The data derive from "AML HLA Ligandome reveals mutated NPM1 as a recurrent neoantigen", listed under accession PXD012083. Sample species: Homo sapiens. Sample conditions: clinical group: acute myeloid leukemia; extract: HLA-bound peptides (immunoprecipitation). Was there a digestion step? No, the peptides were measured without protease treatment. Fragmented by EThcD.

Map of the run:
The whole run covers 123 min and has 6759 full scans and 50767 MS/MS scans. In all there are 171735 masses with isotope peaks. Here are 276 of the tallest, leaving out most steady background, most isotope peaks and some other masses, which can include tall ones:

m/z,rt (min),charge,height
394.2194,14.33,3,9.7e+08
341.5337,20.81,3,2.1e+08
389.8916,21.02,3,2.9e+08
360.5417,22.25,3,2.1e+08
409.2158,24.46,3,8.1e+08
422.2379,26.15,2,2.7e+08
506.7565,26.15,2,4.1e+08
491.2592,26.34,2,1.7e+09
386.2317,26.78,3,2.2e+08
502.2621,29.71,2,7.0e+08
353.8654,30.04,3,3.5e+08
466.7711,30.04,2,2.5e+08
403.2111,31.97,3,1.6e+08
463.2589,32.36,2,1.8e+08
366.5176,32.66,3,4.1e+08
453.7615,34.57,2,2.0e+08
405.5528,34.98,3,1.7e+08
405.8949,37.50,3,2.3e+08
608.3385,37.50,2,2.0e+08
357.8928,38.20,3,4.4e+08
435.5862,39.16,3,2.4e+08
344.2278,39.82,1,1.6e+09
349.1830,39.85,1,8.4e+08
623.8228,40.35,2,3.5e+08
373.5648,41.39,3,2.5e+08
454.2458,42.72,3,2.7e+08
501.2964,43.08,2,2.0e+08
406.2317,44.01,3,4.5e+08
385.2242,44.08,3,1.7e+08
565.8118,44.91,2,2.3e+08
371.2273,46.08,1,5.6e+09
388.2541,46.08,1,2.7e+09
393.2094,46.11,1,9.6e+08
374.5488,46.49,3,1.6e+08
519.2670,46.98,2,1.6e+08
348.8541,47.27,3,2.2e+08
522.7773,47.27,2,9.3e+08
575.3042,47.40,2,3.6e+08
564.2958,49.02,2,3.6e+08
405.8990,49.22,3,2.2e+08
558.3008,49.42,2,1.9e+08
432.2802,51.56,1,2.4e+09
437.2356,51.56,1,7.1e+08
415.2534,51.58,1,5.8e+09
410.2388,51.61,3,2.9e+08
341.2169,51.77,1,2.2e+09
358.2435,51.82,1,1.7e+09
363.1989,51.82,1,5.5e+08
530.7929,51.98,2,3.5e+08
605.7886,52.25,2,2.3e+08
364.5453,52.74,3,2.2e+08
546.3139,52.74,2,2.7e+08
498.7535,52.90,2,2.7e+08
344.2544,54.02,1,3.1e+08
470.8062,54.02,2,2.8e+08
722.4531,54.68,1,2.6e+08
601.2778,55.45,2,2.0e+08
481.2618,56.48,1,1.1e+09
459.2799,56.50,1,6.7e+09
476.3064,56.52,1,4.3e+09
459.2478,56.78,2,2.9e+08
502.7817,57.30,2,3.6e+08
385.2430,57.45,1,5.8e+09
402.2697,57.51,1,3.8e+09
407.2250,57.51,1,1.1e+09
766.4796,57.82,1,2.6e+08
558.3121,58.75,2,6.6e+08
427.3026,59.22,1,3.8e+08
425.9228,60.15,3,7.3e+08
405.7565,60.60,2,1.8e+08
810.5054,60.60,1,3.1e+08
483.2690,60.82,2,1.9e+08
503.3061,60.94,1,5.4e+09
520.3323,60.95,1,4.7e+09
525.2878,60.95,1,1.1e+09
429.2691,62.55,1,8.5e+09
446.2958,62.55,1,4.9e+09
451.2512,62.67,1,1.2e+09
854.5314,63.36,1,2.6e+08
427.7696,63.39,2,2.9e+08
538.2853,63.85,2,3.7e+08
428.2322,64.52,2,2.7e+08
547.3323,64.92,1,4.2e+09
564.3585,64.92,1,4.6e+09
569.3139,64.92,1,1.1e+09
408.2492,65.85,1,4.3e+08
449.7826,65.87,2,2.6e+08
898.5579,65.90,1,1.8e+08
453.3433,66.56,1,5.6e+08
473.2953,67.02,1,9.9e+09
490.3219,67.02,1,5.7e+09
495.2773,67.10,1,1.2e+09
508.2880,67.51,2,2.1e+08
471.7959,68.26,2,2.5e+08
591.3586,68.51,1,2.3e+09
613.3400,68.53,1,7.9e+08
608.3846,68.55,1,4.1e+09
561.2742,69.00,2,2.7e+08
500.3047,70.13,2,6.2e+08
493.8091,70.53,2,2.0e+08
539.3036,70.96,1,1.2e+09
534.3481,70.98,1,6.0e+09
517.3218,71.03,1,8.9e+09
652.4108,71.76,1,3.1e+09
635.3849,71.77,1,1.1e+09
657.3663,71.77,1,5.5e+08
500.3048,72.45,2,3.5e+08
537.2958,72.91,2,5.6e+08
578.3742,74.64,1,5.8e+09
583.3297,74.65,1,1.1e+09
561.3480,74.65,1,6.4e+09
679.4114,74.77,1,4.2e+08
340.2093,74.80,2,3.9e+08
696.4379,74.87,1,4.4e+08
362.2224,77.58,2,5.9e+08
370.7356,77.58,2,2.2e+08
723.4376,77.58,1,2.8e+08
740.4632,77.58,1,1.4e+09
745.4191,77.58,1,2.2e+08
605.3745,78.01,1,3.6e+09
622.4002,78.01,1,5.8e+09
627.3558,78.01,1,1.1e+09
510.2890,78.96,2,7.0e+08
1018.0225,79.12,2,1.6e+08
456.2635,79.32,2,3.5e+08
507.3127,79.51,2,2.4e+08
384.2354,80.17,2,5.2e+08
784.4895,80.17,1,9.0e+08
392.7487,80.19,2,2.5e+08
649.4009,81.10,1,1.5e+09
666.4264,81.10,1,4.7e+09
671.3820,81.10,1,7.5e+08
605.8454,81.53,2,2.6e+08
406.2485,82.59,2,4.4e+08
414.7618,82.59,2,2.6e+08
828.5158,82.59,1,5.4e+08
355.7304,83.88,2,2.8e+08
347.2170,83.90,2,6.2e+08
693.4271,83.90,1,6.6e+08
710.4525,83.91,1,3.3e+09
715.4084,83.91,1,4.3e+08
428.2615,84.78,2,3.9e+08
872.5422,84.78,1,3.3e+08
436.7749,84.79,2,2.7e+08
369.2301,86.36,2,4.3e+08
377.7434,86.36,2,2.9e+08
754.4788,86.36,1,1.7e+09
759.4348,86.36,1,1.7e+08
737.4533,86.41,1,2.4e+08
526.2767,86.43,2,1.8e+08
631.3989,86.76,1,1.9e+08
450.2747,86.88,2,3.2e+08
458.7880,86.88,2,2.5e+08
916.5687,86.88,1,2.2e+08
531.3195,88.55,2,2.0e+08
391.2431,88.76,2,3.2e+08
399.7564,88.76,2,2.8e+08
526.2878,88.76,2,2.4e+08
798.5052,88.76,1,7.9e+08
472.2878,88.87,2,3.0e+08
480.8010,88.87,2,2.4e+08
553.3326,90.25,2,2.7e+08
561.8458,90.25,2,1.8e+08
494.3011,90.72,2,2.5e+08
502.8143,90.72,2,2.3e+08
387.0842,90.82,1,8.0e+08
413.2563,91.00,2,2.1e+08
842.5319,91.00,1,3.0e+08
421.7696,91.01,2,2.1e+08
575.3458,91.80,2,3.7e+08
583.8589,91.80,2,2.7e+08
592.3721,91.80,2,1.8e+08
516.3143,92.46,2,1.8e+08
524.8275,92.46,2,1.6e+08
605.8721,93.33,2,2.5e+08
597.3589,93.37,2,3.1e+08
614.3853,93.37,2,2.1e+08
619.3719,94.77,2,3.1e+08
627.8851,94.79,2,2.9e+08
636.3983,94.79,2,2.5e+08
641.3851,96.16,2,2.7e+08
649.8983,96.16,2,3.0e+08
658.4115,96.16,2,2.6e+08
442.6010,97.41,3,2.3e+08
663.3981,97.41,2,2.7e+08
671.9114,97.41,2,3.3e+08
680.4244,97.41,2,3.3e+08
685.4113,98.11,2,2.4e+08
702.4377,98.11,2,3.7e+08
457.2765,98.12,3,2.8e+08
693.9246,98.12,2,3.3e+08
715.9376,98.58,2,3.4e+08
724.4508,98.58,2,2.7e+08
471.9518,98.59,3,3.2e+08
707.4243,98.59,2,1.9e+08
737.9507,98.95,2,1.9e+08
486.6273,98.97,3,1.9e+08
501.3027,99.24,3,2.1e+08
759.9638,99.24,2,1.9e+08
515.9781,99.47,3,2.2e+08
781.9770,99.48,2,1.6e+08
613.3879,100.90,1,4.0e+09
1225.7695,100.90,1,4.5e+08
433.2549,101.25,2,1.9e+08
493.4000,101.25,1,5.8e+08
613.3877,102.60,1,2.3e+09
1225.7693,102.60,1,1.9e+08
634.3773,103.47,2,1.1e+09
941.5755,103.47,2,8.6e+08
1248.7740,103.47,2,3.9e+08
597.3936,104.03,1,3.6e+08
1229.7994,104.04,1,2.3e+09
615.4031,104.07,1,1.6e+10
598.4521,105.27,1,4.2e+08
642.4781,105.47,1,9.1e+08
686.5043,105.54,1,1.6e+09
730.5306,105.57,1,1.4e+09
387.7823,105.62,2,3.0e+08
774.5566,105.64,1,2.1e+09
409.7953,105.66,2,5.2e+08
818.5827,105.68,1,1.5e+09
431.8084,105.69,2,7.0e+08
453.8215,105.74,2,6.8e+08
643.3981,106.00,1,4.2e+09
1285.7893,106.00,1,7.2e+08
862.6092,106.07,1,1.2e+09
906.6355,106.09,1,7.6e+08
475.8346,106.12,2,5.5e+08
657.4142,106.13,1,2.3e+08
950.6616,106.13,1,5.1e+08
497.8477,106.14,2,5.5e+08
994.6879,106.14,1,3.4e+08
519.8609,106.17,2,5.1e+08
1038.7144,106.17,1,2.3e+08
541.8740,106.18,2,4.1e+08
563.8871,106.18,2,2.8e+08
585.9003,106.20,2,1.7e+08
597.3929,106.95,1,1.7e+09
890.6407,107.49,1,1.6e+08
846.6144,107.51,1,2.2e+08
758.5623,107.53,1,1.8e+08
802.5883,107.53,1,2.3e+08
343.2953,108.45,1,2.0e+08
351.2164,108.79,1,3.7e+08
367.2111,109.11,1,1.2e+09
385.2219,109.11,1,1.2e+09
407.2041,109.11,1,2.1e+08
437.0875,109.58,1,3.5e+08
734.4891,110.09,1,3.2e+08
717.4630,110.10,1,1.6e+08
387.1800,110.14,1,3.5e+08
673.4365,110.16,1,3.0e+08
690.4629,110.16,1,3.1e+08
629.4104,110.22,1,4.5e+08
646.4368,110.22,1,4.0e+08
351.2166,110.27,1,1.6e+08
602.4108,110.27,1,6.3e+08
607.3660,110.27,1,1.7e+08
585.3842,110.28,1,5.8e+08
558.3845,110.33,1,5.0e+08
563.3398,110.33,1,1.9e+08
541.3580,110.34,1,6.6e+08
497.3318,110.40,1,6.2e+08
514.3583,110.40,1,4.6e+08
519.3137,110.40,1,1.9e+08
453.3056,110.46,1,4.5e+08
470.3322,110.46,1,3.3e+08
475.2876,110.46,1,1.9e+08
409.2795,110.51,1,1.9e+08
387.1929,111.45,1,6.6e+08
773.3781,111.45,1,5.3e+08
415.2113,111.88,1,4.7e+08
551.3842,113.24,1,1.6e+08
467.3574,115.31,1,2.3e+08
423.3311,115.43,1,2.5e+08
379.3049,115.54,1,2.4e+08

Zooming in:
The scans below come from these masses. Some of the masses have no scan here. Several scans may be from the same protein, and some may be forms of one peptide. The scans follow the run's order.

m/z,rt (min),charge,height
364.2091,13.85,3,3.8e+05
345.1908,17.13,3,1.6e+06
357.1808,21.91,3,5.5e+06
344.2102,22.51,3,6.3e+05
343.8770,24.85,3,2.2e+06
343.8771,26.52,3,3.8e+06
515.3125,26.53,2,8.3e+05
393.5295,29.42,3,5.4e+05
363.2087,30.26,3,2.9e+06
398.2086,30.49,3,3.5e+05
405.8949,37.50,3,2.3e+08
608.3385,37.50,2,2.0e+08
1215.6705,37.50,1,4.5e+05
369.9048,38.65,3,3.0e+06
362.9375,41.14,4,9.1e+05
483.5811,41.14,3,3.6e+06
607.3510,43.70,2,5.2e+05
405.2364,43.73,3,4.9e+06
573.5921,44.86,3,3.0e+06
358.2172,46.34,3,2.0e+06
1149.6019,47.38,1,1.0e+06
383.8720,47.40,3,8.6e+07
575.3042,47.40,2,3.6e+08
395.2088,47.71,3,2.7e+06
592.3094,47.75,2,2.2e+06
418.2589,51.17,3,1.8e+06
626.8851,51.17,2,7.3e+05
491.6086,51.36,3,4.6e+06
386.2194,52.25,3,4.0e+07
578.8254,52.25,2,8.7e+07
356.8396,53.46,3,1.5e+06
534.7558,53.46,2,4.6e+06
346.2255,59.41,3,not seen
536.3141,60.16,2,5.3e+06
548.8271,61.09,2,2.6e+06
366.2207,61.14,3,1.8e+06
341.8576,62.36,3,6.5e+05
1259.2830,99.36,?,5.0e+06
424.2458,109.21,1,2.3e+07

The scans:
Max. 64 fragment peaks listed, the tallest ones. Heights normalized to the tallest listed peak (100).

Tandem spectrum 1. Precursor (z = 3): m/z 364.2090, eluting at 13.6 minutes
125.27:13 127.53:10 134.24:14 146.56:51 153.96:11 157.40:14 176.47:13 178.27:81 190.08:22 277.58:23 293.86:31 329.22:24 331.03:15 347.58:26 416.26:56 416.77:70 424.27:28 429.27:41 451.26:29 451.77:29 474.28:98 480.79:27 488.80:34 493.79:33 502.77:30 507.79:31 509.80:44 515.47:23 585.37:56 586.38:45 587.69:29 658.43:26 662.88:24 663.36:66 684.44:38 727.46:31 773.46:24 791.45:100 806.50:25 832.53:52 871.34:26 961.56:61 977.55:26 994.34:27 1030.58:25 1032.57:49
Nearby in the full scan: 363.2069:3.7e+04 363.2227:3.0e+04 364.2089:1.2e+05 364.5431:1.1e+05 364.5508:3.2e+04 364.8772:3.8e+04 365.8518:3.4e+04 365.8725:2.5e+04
Peak labels:
424.27 → y7++
488.80 → y8++ +E
429.27 → z4
585.37 → z5 +R
684.44 → z6 +V
416.26 → z7++ +F
480.79 → z8++ +E
663.36 → c5
791.45 → c6 +K
474.28 → c7++ +R
509.80 → c8++ +A
586.38 → z5+H
961.56 → z8+H
Assignment: NEFVRKRAA (prob. 99%)

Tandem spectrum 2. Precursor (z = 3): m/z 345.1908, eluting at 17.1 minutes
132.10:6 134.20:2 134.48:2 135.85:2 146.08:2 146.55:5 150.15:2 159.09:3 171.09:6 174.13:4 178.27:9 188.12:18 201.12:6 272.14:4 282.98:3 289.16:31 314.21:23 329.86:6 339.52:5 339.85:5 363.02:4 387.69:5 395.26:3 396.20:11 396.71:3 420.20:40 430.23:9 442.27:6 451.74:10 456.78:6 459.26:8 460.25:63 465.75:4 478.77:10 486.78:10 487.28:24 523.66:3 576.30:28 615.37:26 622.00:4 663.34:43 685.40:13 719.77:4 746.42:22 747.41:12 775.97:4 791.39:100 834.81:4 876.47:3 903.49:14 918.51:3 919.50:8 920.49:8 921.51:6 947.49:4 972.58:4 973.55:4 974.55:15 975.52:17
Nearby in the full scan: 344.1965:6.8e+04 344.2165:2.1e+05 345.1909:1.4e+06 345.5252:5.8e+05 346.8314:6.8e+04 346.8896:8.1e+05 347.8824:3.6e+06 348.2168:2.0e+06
Peak labels:
132.10 → y1 +L
459.26 → z4
615.37 → z5 +R
746.42 → z6 +M
272.14 → b2 +DR
387.69 → b6++
451.74 → b7++ +K
289.16 → c2 +DR
420.20 → c3 +M
576.30 → c4 +R
663.34 → c5 +S
791.39 → c6 +Q
396.20 → c6++
919.50 → c7 +K
460.25 → c7++
339.52 → precursor-NH3+++
339.85 → precursor-NH3+++ isotope
Assignment: DRMRSQKL (prob. 98%)

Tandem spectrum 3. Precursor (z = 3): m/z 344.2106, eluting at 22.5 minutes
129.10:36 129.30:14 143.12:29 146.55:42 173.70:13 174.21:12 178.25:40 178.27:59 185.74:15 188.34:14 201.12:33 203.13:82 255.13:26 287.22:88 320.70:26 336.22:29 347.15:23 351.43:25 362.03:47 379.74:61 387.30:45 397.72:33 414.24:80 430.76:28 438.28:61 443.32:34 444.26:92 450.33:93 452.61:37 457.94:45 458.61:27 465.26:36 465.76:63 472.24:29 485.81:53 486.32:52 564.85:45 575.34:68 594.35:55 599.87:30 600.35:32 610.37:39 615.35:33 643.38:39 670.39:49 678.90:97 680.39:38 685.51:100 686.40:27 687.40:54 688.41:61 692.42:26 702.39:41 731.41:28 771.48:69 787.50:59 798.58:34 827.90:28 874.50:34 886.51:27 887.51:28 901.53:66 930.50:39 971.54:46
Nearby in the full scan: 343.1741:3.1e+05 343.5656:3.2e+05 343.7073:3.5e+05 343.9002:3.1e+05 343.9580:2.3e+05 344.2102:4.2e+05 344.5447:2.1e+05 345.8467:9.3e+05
Peak labels:
610.37 → y5
430.76 → y7++ +LH
594.35 → z5
731.41 → z6 +H
438.28 → c4
575.34 → c5 +H
787.50 → c7 +LV
901.53 → c8 +N
129.10 → y1-H2O
143.12 → a2
Assignment: AVLHHLVNK (prob. 99%)

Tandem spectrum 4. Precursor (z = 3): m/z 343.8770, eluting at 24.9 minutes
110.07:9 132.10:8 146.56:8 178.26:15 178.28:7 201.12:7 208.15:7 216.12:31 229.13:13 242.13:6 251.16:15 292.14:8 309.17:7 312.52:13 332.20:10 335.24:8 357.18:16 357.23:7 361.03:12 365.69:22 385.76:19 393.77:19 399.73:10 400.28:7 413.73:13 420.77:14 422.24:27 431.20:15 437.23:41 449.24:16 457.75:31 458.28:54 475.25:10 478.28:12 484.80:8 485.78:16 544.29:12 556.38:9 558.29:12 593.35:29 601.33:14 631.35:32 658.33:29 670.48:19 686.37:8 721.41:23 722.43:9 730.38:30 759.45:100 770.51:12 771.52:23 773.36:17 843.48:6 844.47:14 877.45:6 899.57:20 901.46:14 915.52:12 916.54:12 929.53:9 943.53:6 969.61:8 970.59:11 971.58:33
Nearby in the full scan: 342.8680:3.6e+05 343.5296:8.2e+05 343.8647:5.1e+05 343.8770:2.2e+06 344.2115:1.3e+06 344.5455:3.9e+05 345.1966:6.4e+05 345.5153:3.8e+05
Peak labels:
132.10 → y1 +L
393.77 → y6++
400.28 → z3 +KRL
556.38 → z4 +R
335.24 → z5++ +L
770.51 → z6 +T
385.76 → z6++
475.25 → c4
631.35 → c5 +R
759.45 → c6 +K
458.28 → c7++ +R
670.48 → z5+H
771.52 → z6+H
Assignment: DQTLRKRL (prob. 99%)

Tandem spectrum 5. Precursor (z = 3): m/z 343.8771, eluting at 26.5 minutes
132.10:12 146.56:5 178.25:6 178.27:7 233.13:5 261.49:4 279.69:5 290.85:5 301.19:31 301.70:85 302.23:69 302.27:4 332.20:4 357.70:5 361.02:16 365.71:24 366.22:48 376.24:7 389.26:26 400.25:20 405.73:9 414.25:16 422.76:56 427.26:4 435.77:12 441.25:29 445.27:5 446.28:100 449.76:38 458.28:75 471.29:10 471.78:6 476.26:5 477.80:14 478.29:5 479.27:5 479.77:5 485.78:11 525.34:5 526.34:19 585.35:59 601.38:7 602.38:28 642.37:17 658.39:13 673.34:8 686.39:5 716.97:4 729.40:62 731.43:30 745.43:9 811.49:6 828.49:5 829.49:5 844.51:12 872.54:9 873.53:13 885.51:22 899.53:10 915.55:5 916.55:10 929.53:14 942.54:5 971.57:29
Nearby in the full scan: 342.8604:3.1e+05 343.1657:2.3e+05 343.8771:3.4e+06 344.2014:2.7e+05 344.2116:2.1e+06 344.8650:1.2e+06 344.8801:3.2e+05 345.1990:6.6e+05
Peak labels:
132.10 → y1 +L
445.27 → y4 +EIA
658.39 → y6 +GR
745.43 → y7 +S
642.37 → z6
729.40 → z7 +S
885.51 → z8 +R
585.35 → b5
357.70 → b6++ +E
414.25 → b7++ +I
449.76 → b8++ +A
302.23 → c2 +KR
389.26 → c3 +S
446.28 → c4 +G
602.38 → c5 +R
301.70 → c5++
731.43 → c6 +E
366.22 → c6++
844.51 → c7 +I
422.76 → c7++
915.55 → c8 +A
458.28 → c8++
427.26 → y4-H2O
405.73 → b7-NH3++
441.25 → b8-NH3++
Assignment: KRSGREIAL (prob. 99%)

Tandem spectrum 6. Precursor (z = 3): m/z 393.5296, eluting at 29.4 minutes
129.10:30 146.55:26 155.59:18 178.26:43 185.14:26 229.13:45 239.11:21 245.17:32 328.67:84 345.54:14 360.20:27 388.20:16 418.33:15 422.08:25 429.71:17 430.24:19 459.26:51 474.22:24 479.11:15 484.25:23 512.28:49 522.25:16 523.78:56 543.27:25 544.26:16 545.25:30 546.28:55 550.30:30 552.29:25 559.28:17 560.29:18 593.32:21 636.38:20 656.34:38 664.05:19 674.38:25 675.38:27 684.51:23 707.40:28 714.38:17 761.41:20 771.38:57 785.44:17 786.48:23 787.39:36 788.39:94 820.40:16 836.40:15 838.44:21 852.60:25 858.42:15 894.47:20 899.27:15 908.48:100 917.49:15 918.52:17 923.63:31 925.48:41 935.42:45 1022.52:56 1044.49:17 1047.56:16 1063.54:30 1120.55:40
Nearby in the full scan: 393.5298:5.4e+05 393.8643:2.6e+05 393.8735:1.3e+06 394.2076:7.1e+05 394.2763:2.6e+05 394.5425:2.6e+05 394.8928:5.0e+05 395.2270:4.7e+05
Peak labels:
836.40 → y6
820.40 → z6
935.42 → z7 +D
245.17 → c2 +RA
360.20 → c3 +D
546.28 → c4 +W
674.38 → c5 +K
761.41 → c6 +S
917.49 → c7 +R
459.26 → c7++
523.78 → c8++ +E
Assignment: RADWKSREM (prob. 99%)

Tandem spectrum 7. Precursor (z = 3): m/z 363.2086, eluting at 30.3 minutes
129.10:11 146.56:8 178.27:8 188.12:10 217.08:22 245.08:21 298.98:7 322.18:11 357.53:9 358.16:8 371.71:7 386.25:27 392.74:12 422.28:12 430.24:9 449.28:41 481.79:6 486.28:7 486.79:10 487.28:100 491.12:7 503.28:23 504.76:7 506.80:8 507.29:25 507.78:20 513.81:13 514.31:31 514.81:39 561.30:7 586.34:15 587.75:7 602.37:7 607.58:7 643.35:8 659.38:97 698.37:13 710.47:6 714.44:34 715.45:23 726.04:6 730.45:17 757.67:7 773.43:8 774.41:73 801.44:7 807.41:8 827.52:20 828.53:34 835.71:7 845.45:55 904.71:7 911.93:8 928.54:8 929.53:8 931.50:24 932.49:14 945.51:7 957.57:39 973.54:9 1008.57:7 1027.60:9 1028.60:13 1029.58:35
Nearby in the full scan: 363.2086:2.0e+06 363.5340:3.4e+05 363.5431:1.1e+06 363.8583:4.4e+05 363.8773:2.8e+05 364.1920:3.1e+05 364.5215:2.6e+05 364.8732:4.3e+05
Peak labels:
602.37 → y5
730.45 → y6 +K
422.28 → y7++ +L
586.34 → z5
714.44 → z6 +K
827.52 → z7 +L
245.08 → b2 +DE
358.16 → b3 +L
503.28 → c4
659.38 → c5 +R
774.41 → c6 +D
845.45 → c7 +A
973.54 → c8 +K
487.28 → c8++
715.45 → z6+H
828.53 → z7+H
217.08 → a2
357.53 → precursor-NH3+++
Assignment: DELKRDAKL (prob. 99%)

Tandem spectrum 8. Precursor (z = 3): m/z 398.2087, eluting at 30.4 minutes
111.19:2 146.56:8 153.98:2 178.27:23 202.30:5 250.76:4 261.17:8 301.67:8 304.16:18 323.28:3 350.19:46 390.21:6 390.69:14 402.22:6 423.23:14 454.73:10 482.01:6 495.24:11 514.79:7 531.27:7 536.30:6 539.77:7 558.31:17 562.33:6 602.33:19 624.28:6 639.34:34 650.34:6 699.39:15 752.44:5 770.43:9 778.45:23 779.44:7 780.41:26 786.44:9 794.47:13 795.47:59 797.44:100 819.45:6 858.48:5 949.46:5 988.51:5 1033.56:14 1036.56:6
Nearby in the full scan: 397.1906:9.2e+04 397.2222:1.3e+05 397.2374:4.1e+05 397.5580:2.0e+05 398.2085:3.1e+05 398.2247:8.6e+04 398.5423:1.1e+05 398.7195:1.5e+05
Peak labels:
949.46 → y8
699.39 → z6
350.19 → z6++
786.44 → z7 +S
531.27 → b9++
261.17 → c2 +SR
495.24 → c4 +M[Oxidation]S
624.28 → c5 +E
390.69 → c6++ +R
454.73 → c7++ +Q
539.77 → c9++ +VA
Assignment: SRM[Oxidation]SERQVAL (prob. 99%)

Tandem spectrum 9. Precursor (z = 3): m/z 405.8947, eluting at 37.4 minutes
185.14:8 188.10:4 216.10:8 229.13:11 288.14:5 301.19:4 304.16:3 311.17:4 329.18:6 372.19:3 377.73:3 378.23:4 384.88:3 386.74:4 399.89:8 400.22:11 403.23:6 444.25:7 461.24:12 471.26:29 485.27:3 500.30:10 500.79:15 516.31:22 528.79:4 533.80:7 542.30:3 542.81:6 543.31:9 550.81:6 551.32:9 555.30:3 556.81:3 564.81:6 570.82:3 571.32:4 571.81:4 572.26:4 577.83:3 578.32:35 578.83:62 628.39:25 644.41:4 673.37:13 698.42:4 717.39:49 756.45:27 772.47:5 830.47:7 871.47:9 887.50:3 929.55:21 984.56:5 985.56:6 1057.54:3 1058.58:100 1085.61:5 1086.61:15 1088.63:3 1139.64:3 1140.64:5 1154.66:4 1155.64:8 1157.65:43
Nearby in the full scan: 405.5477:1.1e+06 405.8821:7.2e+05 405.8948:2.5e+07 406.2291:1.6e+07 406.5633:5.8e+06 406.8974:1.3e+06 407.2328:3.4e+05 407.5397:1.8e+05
Peak labels:
304.16 → y2 +ER
403.23 → y3 +V
516.31 → y4 +I
644.41 → y5 +K
772.47 → y6 +Q
386.74 → y6++
887.50 → y7 +D
444.25 → y7++
500.79 → y8++ +I
551.32 → y9++ +T
288.14 → z2 +ER
500.30 → z4 +IV
628.39 → z5 +K
756.45 → z6 +Q
871.47 → z7 +D
984.56 → z8 +I
1085.61 → z9 +T
543.31 → z9++
216.10 → b2 +NT
329.18 → b3 +I
572.26 → b5 +DQ
461.24 → c4
717.39 → c6 +QK
830.47 → c7 +I
929.55 → c8 +V
1058.58 → c9 +E
377.73 → y6-H2O++
378.23 → y6-NH3++
542.81 → y9-NH3++
1086.61 → z9+H
311.17 → b3-H2O
188.10 → a2
301.19 → a3
399.89 → precursor-H2O+++
400.22 → precursor-NH3+++
372.19 → int DQK
485.27 → int IDQK
985.56 → z8 isotope
Assignment: NTIDQKIVER (prob. 99%)

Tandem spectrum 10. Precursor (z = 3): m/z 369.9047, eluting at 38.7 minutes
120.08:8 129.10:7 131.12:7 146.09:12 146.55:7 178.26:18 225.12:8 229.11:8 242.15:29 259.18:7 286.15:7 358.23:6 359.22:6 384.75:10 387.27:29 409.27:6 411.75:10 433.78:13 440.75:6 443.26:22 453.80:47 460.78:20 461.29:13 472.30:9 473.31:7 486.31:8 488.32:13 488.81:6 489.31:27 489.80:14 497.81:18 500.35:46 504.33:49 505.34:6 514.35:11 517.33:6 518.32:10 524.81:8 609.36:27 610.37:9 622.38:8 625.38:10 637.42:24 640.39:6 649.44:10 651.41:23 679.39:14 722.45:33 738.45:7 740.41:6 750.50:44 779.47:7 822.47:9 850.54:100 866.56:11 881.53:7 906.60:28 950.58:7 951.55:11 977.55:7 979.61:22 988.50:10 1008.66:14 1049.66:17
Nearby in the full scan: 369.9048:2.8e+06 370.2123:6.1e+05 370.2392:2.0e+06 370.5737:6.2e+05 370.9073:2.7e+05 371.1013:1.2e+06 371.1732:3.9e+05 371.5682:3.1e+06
Peak labels:
488.32 → y4
625.38 → y5 +H
738.45 → y6 +L
866.56 → y7 +K
433.78 → y7++
497.81 → y8++ +Q
359.22 → z3 +RTV
472.30 → z4 +I
609.36 → z5 +H
722.45 → z6 +L
850.54 → z7 +K
489.80 → z8++ +Q
242.15 → b2 +IQ
131.12 → c1 +I
259.18 → c2 +Q
387.27 → c3 +K
500.35 → c4 +L
637.42 → c5 +H
750.50 → c6 +I
906.60 → c7 +R
453.80 → c7++
504.33 → c8++ +T
488.81 → y8-H2O++
489.31 → y8-NH3++
473.31 → z4+H
979.61 → z8+H
225.12 → b2-NH3
358.23 → b6-H2O++
Assignment: IQKLHIRTV (prob. 99%)

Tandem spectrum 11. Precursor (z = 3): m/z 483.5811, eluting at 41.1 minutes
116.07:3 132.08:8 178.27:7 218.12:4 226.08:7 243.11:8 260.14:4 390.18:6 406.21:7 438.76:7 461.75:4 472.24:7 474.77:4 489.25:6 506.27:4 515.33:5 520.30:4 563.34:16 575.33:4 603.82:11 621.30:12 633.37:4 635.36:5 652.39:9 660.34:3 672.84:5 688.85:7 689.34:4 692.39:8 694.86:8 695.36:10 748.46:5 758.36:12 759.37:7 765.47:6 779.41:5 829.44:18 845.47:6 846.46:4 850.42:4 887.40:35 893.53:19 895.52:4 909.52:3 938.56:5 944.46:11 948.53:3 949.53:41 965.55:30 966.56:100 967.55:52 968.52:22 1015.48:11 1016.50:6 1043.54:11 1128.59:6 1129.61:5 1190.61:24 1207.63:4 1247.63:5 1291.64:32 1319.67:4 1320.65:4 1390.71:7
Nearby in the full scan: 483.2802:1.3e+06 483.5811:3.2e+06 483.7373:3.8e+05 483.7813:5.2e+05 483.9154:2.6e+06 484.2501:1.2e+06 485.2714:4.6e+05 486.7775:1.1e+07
Peak labels:
845.47 → y6
603.82 → y9++ +FVD
563.34 → z4
692.39 → z5 +E
829.44 → z6 +H
944.46 → z7 +D
1043.54 → z8 +V
1190.61 → z9 +F
243.11 → b2 +NQ
390.18 → b3 +F
489.25 → b4 +V
132.08 → c1 +N
260.14 → c2 +Q
506.27 → c4 +FV
621.30 → c5 +D
758.36 → c6 +H
887.40 → c7 +E
1015.48 → c8 +K
1128.59 → c9 +I
1291.64 → c10 +Y
472.24 → y7-NH3++
1319.67 → z10+H
226.08 → b2-NH3
Assignment: NQFVDHEKIYR (prob. 99%)

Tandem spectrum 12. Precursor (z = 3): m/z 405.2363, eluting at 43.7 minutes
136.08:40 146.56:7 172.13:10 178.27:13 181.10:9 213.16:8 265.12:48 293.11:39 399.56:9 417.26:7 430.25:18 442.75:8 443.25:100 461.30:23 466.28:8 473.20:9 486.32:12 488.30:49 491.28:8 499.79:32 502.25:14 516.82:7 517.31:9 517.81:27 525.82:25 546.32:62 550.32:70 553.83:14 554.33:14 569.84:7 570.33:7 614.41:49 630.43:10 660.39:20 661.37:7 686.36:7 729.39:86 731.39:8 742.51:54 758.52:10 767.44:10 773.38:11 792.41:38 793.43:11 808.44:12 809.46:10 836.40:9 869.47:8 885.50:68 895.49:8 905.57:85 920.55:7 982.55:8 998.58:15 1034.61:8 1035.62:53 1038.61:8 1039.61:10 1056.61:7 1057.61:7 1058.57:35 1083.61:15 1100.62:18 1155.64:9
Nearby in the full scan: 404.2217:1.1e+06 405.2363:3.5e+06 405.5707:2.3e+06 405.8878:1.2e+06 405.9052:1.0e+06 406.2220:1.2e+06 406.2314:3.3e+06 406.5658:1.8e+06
Peak labels:
630.43 → y5
758.52 → y6 +K
461.30 → y7++ +Y
525.82 → y8++ +E
486.32 → z4
614.41 → z5 +K
742.51 → z6 +K
905.57 → z7 +Y
1034.61 → z8 +E
517.81 → z8++
293.11 → b2 +YE
491.28 → b7++
181.10 → c1 +Y
473.20 → c3 +EY
729.39 → c5 +KK
885.50 → c6 +R
443.25 → c6++
998.58 → c7 +L
499.79 → c7++
550.32 → c8++ +T
516.82 → y8-H2O++
1035.62 → z8+H
265.12 → a2
399.56 → precursor-NH3+++
136.08 → immonium Y
Assignment: YEYKKRLTL (prob. 99%)

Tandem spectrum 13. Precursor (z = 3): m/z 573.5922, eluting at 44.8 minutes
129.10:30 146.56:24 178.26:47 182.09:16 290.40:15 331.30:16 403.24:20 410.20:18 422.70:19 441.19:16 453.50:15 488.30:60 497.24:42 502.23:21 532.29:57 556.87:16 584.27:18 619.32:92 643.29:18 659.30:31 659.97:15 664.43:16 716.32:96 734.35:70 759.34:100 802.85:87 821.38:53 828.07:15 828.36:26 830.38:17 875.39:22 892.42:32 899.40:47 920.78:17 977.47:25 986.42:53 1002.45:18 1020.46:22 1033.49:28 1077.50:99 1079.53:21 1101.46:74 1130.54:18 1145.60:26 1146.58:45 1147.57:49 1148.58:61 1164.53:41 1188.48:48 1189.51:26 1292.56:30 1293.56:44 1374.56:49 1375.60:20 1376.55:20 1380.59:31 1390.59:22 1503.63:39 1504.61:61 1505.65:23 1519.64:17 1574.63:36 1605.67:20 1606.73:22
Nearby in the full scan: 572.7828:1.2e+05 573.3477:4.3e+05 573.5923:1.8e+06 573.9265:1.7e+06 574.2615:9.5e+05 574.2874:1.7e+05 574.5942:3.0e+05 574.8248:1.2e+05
Peak labels: nothing assigned
Assignment: not identified

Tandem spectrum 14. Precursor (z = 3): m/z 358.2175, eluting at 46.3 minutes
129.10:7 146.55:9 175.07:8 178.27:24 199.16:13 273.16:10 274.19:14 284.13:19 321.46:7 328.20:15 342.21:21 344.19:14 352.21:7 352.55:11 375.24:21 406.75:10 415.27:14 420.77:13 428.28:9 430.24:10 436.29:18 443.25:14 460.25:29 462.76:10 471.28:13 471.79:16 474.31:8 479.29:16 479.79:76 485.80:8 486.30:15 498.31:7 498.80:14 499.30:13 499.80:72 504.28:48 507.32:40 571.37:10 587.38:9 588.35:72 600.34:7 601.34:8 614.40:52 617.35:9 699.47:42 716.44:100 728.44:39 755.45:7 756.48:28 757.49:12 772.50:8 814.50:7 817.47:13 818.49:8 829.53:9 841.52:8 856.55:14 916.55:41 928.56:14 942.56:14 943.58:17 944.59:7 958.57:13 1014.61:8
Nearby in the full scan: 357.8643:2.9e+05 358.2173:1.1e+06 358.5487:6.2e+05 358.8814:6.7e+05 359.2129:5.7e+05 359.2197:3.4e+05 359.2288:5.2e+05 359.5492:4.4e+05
Peak labels:
944.59 → y8
486.30 → z4
614.40 → z5 +K
728.44 → z6 +N
841.52 → z7 +I
928.56 → z8 +S
406.75 → b7++
471.28 → b8++ +E
460.25 → c4
588.35 → c5 +K
716.44 → c6 +K
829.53 → c7 +L
415.27 → c7++
958.57 → c8 +E
479.79 → c8++
420.77 → y7-NH3++
462.76 → b8-NH3++
352.21 → precursor-H2O+++
Assignment: QSINKKLEL (prob. 98%)

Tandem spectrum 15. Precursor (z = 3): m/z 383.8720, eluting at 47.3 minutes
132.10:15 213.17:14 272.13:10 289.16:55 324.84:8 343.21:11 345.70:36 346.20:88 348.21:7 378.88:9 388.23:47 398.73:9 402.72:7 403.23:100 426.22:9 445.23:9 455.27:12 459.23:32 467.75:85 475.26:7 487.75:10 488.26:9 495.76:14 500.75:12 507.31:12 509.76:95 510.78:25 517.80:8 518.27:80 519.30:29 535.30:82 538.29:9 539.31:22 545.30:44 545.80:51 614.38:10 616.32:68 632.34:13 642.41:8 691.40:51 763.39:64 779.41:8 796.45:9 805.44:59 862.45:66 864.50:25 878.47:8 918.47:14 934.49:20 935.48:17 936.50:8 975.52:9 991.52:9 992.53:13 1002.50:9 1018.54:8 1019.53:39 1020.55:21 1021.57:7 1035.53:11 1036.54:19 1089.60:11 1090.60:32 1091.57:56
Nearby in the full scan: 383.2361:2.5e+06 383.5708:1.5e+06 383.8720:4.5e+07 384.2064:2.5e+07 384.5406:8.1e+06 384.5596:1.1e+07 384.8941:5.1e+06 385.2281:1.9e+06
Peak labels:
132.10 → y1 +L
632.34 → y5
779.41 → y6 +F
878.47 → y7 +V
616.32 → z5
763.39 → z6 +F
862.45 → z7 +V
1018.54 → z8 +R
272.13 → b2 +DR
518.27 → b4 +VF
459.23 → b7++ +RNE
509.76 → b8++ +T
289.16 → c2 +DR
388.23 → c3 +V
535.30 → c4 +F
691.40 → c5 +R
346.20 → c5++
805.44 → c6 +N
403.23 → c6++
934.49 → c7 +E
467.75 → c7++
1035.53 → c8 +T
500.75 → b8-H2O++
343.21 → a3
Assignment: DRVFRNETL (prob. 99%)

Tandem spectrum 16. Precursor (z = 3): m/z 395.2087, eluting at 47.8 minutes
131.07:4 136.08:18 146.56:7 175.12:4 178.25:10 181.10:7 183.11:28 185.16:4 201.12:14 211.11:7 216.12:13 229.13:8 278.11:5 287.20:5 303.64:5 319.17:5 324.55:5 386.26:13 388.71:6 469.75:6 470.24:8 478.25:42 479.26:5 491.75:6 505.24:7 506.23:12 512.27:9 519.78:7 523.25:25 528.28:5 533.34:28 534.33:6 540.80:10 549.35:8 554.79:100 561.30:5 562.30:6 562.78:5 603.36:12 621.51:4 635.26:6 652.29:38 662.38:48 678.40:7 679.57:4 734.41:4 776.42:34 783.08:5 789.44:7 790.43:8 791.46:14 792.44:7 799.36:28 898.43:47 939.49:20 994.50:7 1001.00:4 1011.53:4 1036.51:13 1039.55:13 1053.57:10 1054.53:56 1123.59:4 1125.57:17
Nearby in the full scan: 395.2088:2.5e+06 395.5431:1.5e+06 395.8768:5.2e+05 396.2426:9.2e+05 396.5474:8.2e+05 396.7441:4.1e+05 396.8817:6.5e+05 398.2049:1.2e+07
Peak labels:
549.35 → y4
678.40 → y5 +E
792.44 → y6 +N
478.25 → y7++ +Y
319.17 → y7+++
287.20 → z2 +RK
386.26 → z3 +V
533.34 → z4 +F
662.38 → z5 +E
776.42 → z6 +N
388.71 → z6++
939.49 → z7 +Y
470.24 → z7++
519.78 → z8++ +V
506.23 → b4
635.26 → b5 +E
523.25 → c4
652.29 → c5 +E
799.36 → c6 +F
898.43 → c7 +V
1054.53 → c8 +R
469.75 → y7-NH3++
211.11 → b2-H2O
201.12 → a2
278.11 → int YN
136.08 → immonium Y
Assignment: EVYNEFVRK (prob. 99%)

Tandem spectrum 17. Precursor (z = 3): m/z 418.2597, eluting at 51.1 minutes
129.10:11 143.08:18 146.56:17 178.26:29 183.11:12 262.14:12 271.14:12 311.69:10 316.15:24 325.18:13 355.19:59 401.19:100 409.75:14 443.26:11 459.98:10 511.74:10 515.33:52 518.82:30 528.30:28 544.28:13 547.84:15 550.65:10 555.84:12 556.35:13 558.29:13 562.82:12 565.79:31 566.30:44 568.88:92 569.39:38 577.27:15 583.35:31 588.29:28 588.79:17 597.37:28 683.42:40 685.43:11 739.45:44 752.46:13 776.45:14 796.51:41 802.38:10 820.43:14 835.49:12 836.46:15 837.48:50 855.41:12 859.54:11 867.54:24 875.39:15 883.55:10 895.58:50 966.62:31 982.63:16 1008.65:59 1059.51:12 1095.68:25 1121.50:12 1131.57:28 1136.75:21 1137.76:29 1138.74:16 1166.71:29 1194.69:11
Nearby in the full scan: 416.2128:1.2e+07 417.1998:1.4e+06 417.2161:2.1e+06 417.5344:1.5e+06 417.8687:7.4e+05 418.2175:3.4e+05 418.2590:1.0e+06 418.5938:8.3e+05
Peak labels:
262.14 → y2 +KD
883.55 → y8
982.63 → y9 +V
555.84 → y10++ +Q
739.45 → z7
867.54 → z8 +K
966.62 → z9 +V
547.84 → z10++ +Q
583.35 → z11++ +A
143.08 → b2 +AA
271.14 → b3 +Q
515.33 → c5
683.42 → c7 +AP
796.51 → c8 +L
895.58 → c9 +V
1008.65 → c10 +L
1136.75 → c11 +K
568.88 → c11++
1095.68 → z10+H
1166.71 → z11+H
1137.76 → c11 isotope
Assignment: AAQVKAPLVLKD (prob. 99%)

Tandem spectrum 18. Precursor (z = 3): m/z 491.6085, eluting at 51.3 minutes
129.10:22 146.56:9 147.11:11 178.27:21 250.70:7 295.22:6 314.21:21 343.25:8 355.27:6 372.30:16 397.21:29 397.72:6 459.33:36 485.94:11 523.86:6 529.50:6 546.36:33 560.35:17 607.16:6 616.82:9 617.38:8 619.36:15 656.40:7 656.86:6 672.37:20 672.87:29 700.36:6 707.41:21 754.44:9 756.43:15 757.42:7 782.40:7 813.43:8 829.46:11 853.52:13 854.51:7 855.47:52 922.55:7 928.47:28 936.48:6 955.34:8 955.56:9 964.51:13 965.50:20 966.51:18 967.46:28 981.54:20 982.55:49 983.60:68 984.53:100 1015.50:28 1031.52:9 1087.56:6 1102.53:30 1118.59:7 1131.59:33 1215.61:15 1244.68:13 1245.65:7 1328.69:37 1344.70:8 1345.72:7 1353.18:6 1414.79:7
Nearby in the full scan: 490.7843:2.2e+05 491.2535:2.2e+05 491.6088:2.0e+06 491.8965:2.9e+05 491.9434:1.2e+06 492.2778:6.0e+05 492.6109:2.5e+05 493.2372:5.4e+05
Peak labels: nothing assigned
Assignment: no peptide assigned

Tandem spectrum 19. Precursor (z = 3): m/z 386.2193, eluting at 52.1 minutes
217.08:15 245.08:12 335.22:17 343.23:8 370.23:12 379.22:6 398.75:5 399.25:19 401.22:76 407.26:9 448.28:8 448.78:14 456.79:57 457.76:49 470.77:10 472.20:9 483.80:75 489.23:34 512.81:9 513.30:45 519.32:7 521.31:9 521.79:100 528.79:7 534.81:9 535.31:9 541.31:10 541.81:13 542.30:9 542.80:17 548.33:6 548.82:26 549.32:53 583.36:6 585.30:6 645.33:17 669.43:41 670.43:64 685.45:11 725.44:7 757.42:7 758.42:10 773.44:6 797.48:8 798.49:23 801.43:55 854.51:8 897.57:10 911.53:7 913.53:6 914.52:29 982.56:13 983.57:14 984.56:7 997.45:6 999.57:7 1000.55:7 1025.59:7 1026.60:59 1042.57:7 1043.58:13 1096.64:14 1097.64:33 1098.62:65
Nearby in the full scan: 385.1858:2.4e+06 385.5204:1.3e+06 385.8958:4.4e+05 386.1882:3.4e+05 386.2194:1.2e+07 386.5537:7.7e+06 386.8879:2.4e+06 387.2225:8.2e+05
Peak labels:
685.45 → y5
343.23 → y5++
407.26 → y6++ +Q
456.79 → y7++ +V
521.31 → y8++ +E
669.43 → z5
335.22 → z5++
797.48 → z6 +Q
399.25 → z6++
448.78 → z7++ +V
1025.59 → z8 +E
513.30 → z8++
245.08 → b2 +DE
472.20 → b4 +VQ
489.23 → c4
645.33 → c5 +R
801.43 → c6 +R
401.22 → c6++
914.52 → c7 +L
457.76 → c7++
1042.57 → c8 +Q
521.79 → c8++
398.75 → y6-NH3++
448.28 → y7-NH3++
670.43 → z5+H
798.49 → z6+H
897.57 → z7+H
1026.60 → z8+H
217.08 → a2
Assignment: DEVQRRLQL (prob. 99%)

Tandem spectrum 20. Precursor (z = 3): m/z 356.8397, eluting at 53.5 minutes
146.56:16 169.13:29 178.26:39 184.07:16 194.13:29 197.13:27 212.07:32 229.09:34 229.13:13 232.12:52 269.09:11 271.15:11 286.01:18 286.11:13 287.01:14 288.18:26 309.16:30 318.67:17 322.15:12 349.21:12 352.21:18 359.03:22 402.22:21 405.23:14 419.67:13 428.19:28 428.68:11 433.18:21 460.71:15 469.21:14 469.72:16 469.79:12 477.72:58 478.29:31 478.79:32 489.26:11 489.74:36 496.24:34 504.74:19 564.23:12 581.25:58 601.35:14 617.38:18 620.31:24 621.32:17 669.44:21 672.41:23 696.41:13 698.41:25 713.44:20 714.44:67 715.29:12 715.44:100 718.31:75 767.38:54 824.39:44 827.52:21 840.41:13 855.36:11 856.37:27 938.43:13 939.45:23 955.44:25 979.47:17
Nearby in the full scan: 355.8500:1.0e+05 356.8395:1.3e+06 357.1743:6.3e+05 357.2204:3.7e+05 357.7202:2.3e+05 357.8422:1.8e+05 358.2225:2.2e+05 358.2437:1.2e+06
Peak labels:
318.67 → y5++
840.41 → y7 +GF
352.21 → z3 +HVL
489.26 → z4 +H
620.31 → z5 +M
767.38 → z6 +F
824.39 → z7 +G
938.43 → z8 +N
469.72 → z8++
229.09 → b2 +NN
286.11 → b3 +G
433.18 → b4 +F
564.23 → b5 +M
419.67 → b7++ +HH
469.21 → b8++ +V
581.25 → c5
718.31 → c6 +H
855.36 → c7 +H
428.19 → c7++
477.72 → c8++ +V
621.32 → z5+H
939.45 → z8+H
212.07 → b2-NH3
269.09 → b3-NH3
Assignment: NNGFMHHVL (prob. 99%)

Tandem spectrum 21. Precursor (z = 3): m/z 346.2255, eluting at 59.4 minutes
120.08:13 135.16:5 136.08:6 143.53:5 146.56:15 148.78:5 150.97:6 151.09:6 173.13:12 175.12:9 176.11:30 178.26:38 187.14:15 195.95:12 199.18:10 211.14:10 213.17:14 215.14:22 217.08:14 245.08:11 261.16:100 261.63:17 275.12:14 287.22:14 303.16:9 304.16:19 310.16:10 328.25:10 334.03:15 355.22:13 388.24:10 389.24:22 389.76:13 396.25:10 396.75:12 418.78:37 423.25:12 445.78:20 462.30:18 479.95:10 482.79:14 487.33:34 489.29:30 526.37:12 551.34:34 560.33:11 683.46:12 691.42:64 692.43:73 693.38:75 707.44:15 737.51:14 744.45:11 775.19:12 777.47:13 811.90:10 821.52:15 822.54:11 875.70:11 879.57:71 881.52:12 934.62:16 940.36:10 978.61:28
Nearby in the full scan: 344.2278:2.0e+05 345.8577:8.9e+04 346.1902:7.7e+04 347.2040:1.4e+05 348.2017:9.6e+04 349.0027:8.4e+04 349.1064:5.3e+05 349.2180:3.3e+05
Peak labels:
175.12 → y1 +R
418.78 → y7++
355.22 → z3 +VPR
551.34 → z5 +VP
707.44 → z6 +R
487.33 → c4
683.46 → c6 +VP
879.57 → c8 +VP
934.62 → z8+H
173.13 → a2
Assignment: SLLRVPVPR (prob. 99%)

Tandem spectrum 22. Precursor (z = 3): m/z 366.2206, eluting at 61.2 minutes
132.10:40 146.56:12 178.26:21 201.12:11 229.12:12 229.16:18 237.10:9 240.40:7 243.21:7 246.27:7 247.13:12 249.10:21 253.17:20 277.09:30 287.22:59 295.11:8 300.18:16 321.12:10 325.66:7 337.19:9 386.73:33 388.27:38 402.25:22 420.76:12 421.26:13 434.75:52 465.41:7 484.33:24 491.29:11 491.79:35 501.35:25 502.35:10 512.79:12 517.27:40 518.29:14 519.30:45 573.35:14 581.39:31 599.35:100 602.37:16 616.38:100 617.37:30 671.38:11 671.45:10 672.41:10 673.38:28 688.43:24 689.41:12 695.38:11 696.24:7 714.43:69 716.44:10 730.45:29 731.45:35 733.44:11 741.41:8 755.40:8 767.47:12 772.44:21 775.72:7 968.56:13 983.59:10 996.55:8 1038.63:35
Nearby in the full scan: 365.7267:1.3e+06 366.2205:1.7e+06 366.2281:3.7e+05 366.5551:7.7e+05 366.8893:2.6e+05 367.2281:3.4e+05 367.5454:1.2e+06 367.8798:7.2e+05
Peak labels:
132.10 → y1 +L
229.16 → y2 +P
581.39 → z5
434.75 → b7++
287.22 → c2 +LR
402.25 → c3 +D
517.27 → c4 +D
673.38 → c5 +R
337.19 → c5++
772.44 → c6 +V
386.73 → c6++
491.79 → c8++ +LP
253.17 → b2-NH3
Assignment: LRDDRVLPL (prob. 99%)

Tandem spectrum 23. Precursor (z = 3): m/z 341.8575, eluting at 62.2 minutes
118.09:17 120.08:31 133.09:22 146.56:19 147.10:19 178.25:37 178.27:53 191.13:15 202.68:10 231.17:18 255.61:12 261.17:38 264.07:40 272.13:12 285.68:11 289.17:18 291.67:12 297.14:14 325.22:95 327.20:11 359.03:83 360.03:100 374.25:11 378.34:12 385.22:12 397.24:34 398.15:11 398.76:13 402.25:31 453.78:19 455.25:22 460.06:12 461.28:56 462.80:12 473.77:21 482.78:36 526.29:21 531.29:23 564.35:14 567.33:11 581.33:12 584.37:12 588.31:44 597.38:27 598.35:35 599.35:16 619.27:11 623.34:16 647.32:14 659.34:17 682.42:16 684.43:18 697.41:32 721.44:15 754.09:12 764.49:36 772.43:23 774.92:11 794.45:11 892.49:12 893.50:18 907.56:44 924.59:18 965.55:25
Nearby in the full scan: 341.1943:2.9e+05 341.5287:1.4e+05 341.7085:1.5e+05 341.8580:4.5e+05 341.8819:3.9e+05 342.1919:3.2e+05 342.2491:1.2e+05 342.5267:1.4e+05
Peak labels:
623.34 → z6
272.13 → b2 +DR
385.22 → b3 +L
289.17 → c2 +DR
402.25 → c3 +L
531.29 → c4 +E
588.31 → c5 +G
659.34 → c6 +A
772.43 → c7 +I
455.25 → c8++ +H
Assignment: DRLEGAIHL (prob. 90%)

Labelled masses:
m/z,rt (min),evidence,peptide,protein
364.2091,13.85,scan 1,NEFVRKRAA,DDX10
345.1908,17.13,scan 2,DRMRSQKL,CACNA2D4
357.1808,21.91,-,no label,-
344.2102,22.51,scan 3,AVLHHLVNK,CHAMP1
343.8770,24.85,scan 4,DQTLRKRL,KDM3B
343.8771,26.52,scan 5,KRSGREIAL,ARHGAP17
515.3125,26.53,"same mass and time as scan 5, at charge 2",KRSGREIAL,ARHGAP17
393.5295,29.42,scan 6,RADWKSREM,TOP1MT
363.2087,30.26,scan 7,DELKRDAKL,PSME4
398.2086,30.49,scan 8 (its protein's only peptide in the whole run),SRM[Oxidation]SERQVAL,CORO1A (rests on one peptide)
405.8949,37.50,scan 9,NTIDQKIVER,HELLS
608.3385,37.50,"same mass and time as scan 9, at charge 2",NTIDQKIVER,HELLS
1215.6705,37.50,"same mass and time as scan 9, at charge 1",NTIDQKIVER,HELLS
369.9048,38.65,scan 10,IQKLHIRTV,DDB1
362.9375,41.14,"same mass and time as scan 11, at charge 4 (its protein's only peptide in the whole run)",NQFVDHEKIYR,IDI1 (rests on one peptide)
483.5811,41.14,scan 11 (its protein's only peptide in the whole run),NQFVDHEKIYR,IDI1 (rests on one peptide)
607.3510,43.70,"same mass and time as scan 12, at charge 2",YEYKKRLTL,MPHOSPH10
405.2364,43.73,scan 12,YEYKKRLTL,MPHOSPH10
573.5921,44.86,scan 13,no label,-
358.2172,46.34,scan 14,QSINKKLEL,CALCOCO2
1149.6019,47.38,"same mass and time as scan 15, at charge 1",DRVFRNETL,FARSA
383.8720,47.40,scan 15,DRVFRNETL,FARSA
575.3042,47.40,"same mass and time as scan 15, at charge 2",DRVFRNETL,FARSA
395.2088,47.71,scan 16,EVYNEFVRK,DDX10
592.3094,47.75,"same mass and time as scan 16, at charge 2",EVYNEFVRK,DDX10
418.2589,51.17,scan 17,AAQVKAPLVLKD,PARK7
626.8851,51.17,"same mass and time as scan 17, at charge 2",AAQVKAPLVLKD,PARK7
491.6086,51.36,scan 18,no label,-
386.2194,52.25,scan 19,DEVQRRLQL,FARSA
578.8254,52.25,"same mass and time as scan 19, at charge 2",DEVQRRLQL,FARSA
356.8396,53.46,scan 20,NNGFMHHVL,PREX1
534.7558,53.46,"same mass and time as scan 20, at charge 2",NNGFMHHVL,PREX1
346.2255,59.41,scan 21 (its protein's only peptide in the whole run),SLLRVPVPR,HMX2 (rests on one peptide)
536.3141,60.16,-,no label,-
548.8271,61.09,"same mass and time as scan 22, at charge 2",LRDDRVLPL,PSME4
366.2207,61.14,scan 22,LRDDRVLPL,PSME4
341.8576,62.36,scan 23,DRLEGAIHL,HAUS4
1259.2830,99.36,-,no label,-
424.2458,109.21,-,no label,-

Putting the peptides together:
- Scans 1 and 16: 2 peptides of Probable ATP-dependent RNA helicase DDX10 (DDX10, Q13206). These scans cover residues 356-367 of its 875 residues.
- Scans 7 and 22: 2 peptides of Proteasome activator complex subunit 4 (PSME4, Q14997). These scans cover residues 1175-1183 and 1616-1624 of its 1843 residues.
- Scans 15 and 19: 2 peptides of Phenylalanine--tRNA ligase alpha subunit (FARSA, Q9Y285). These scans cover residues 134-142 and 354-362 of its 508 residues.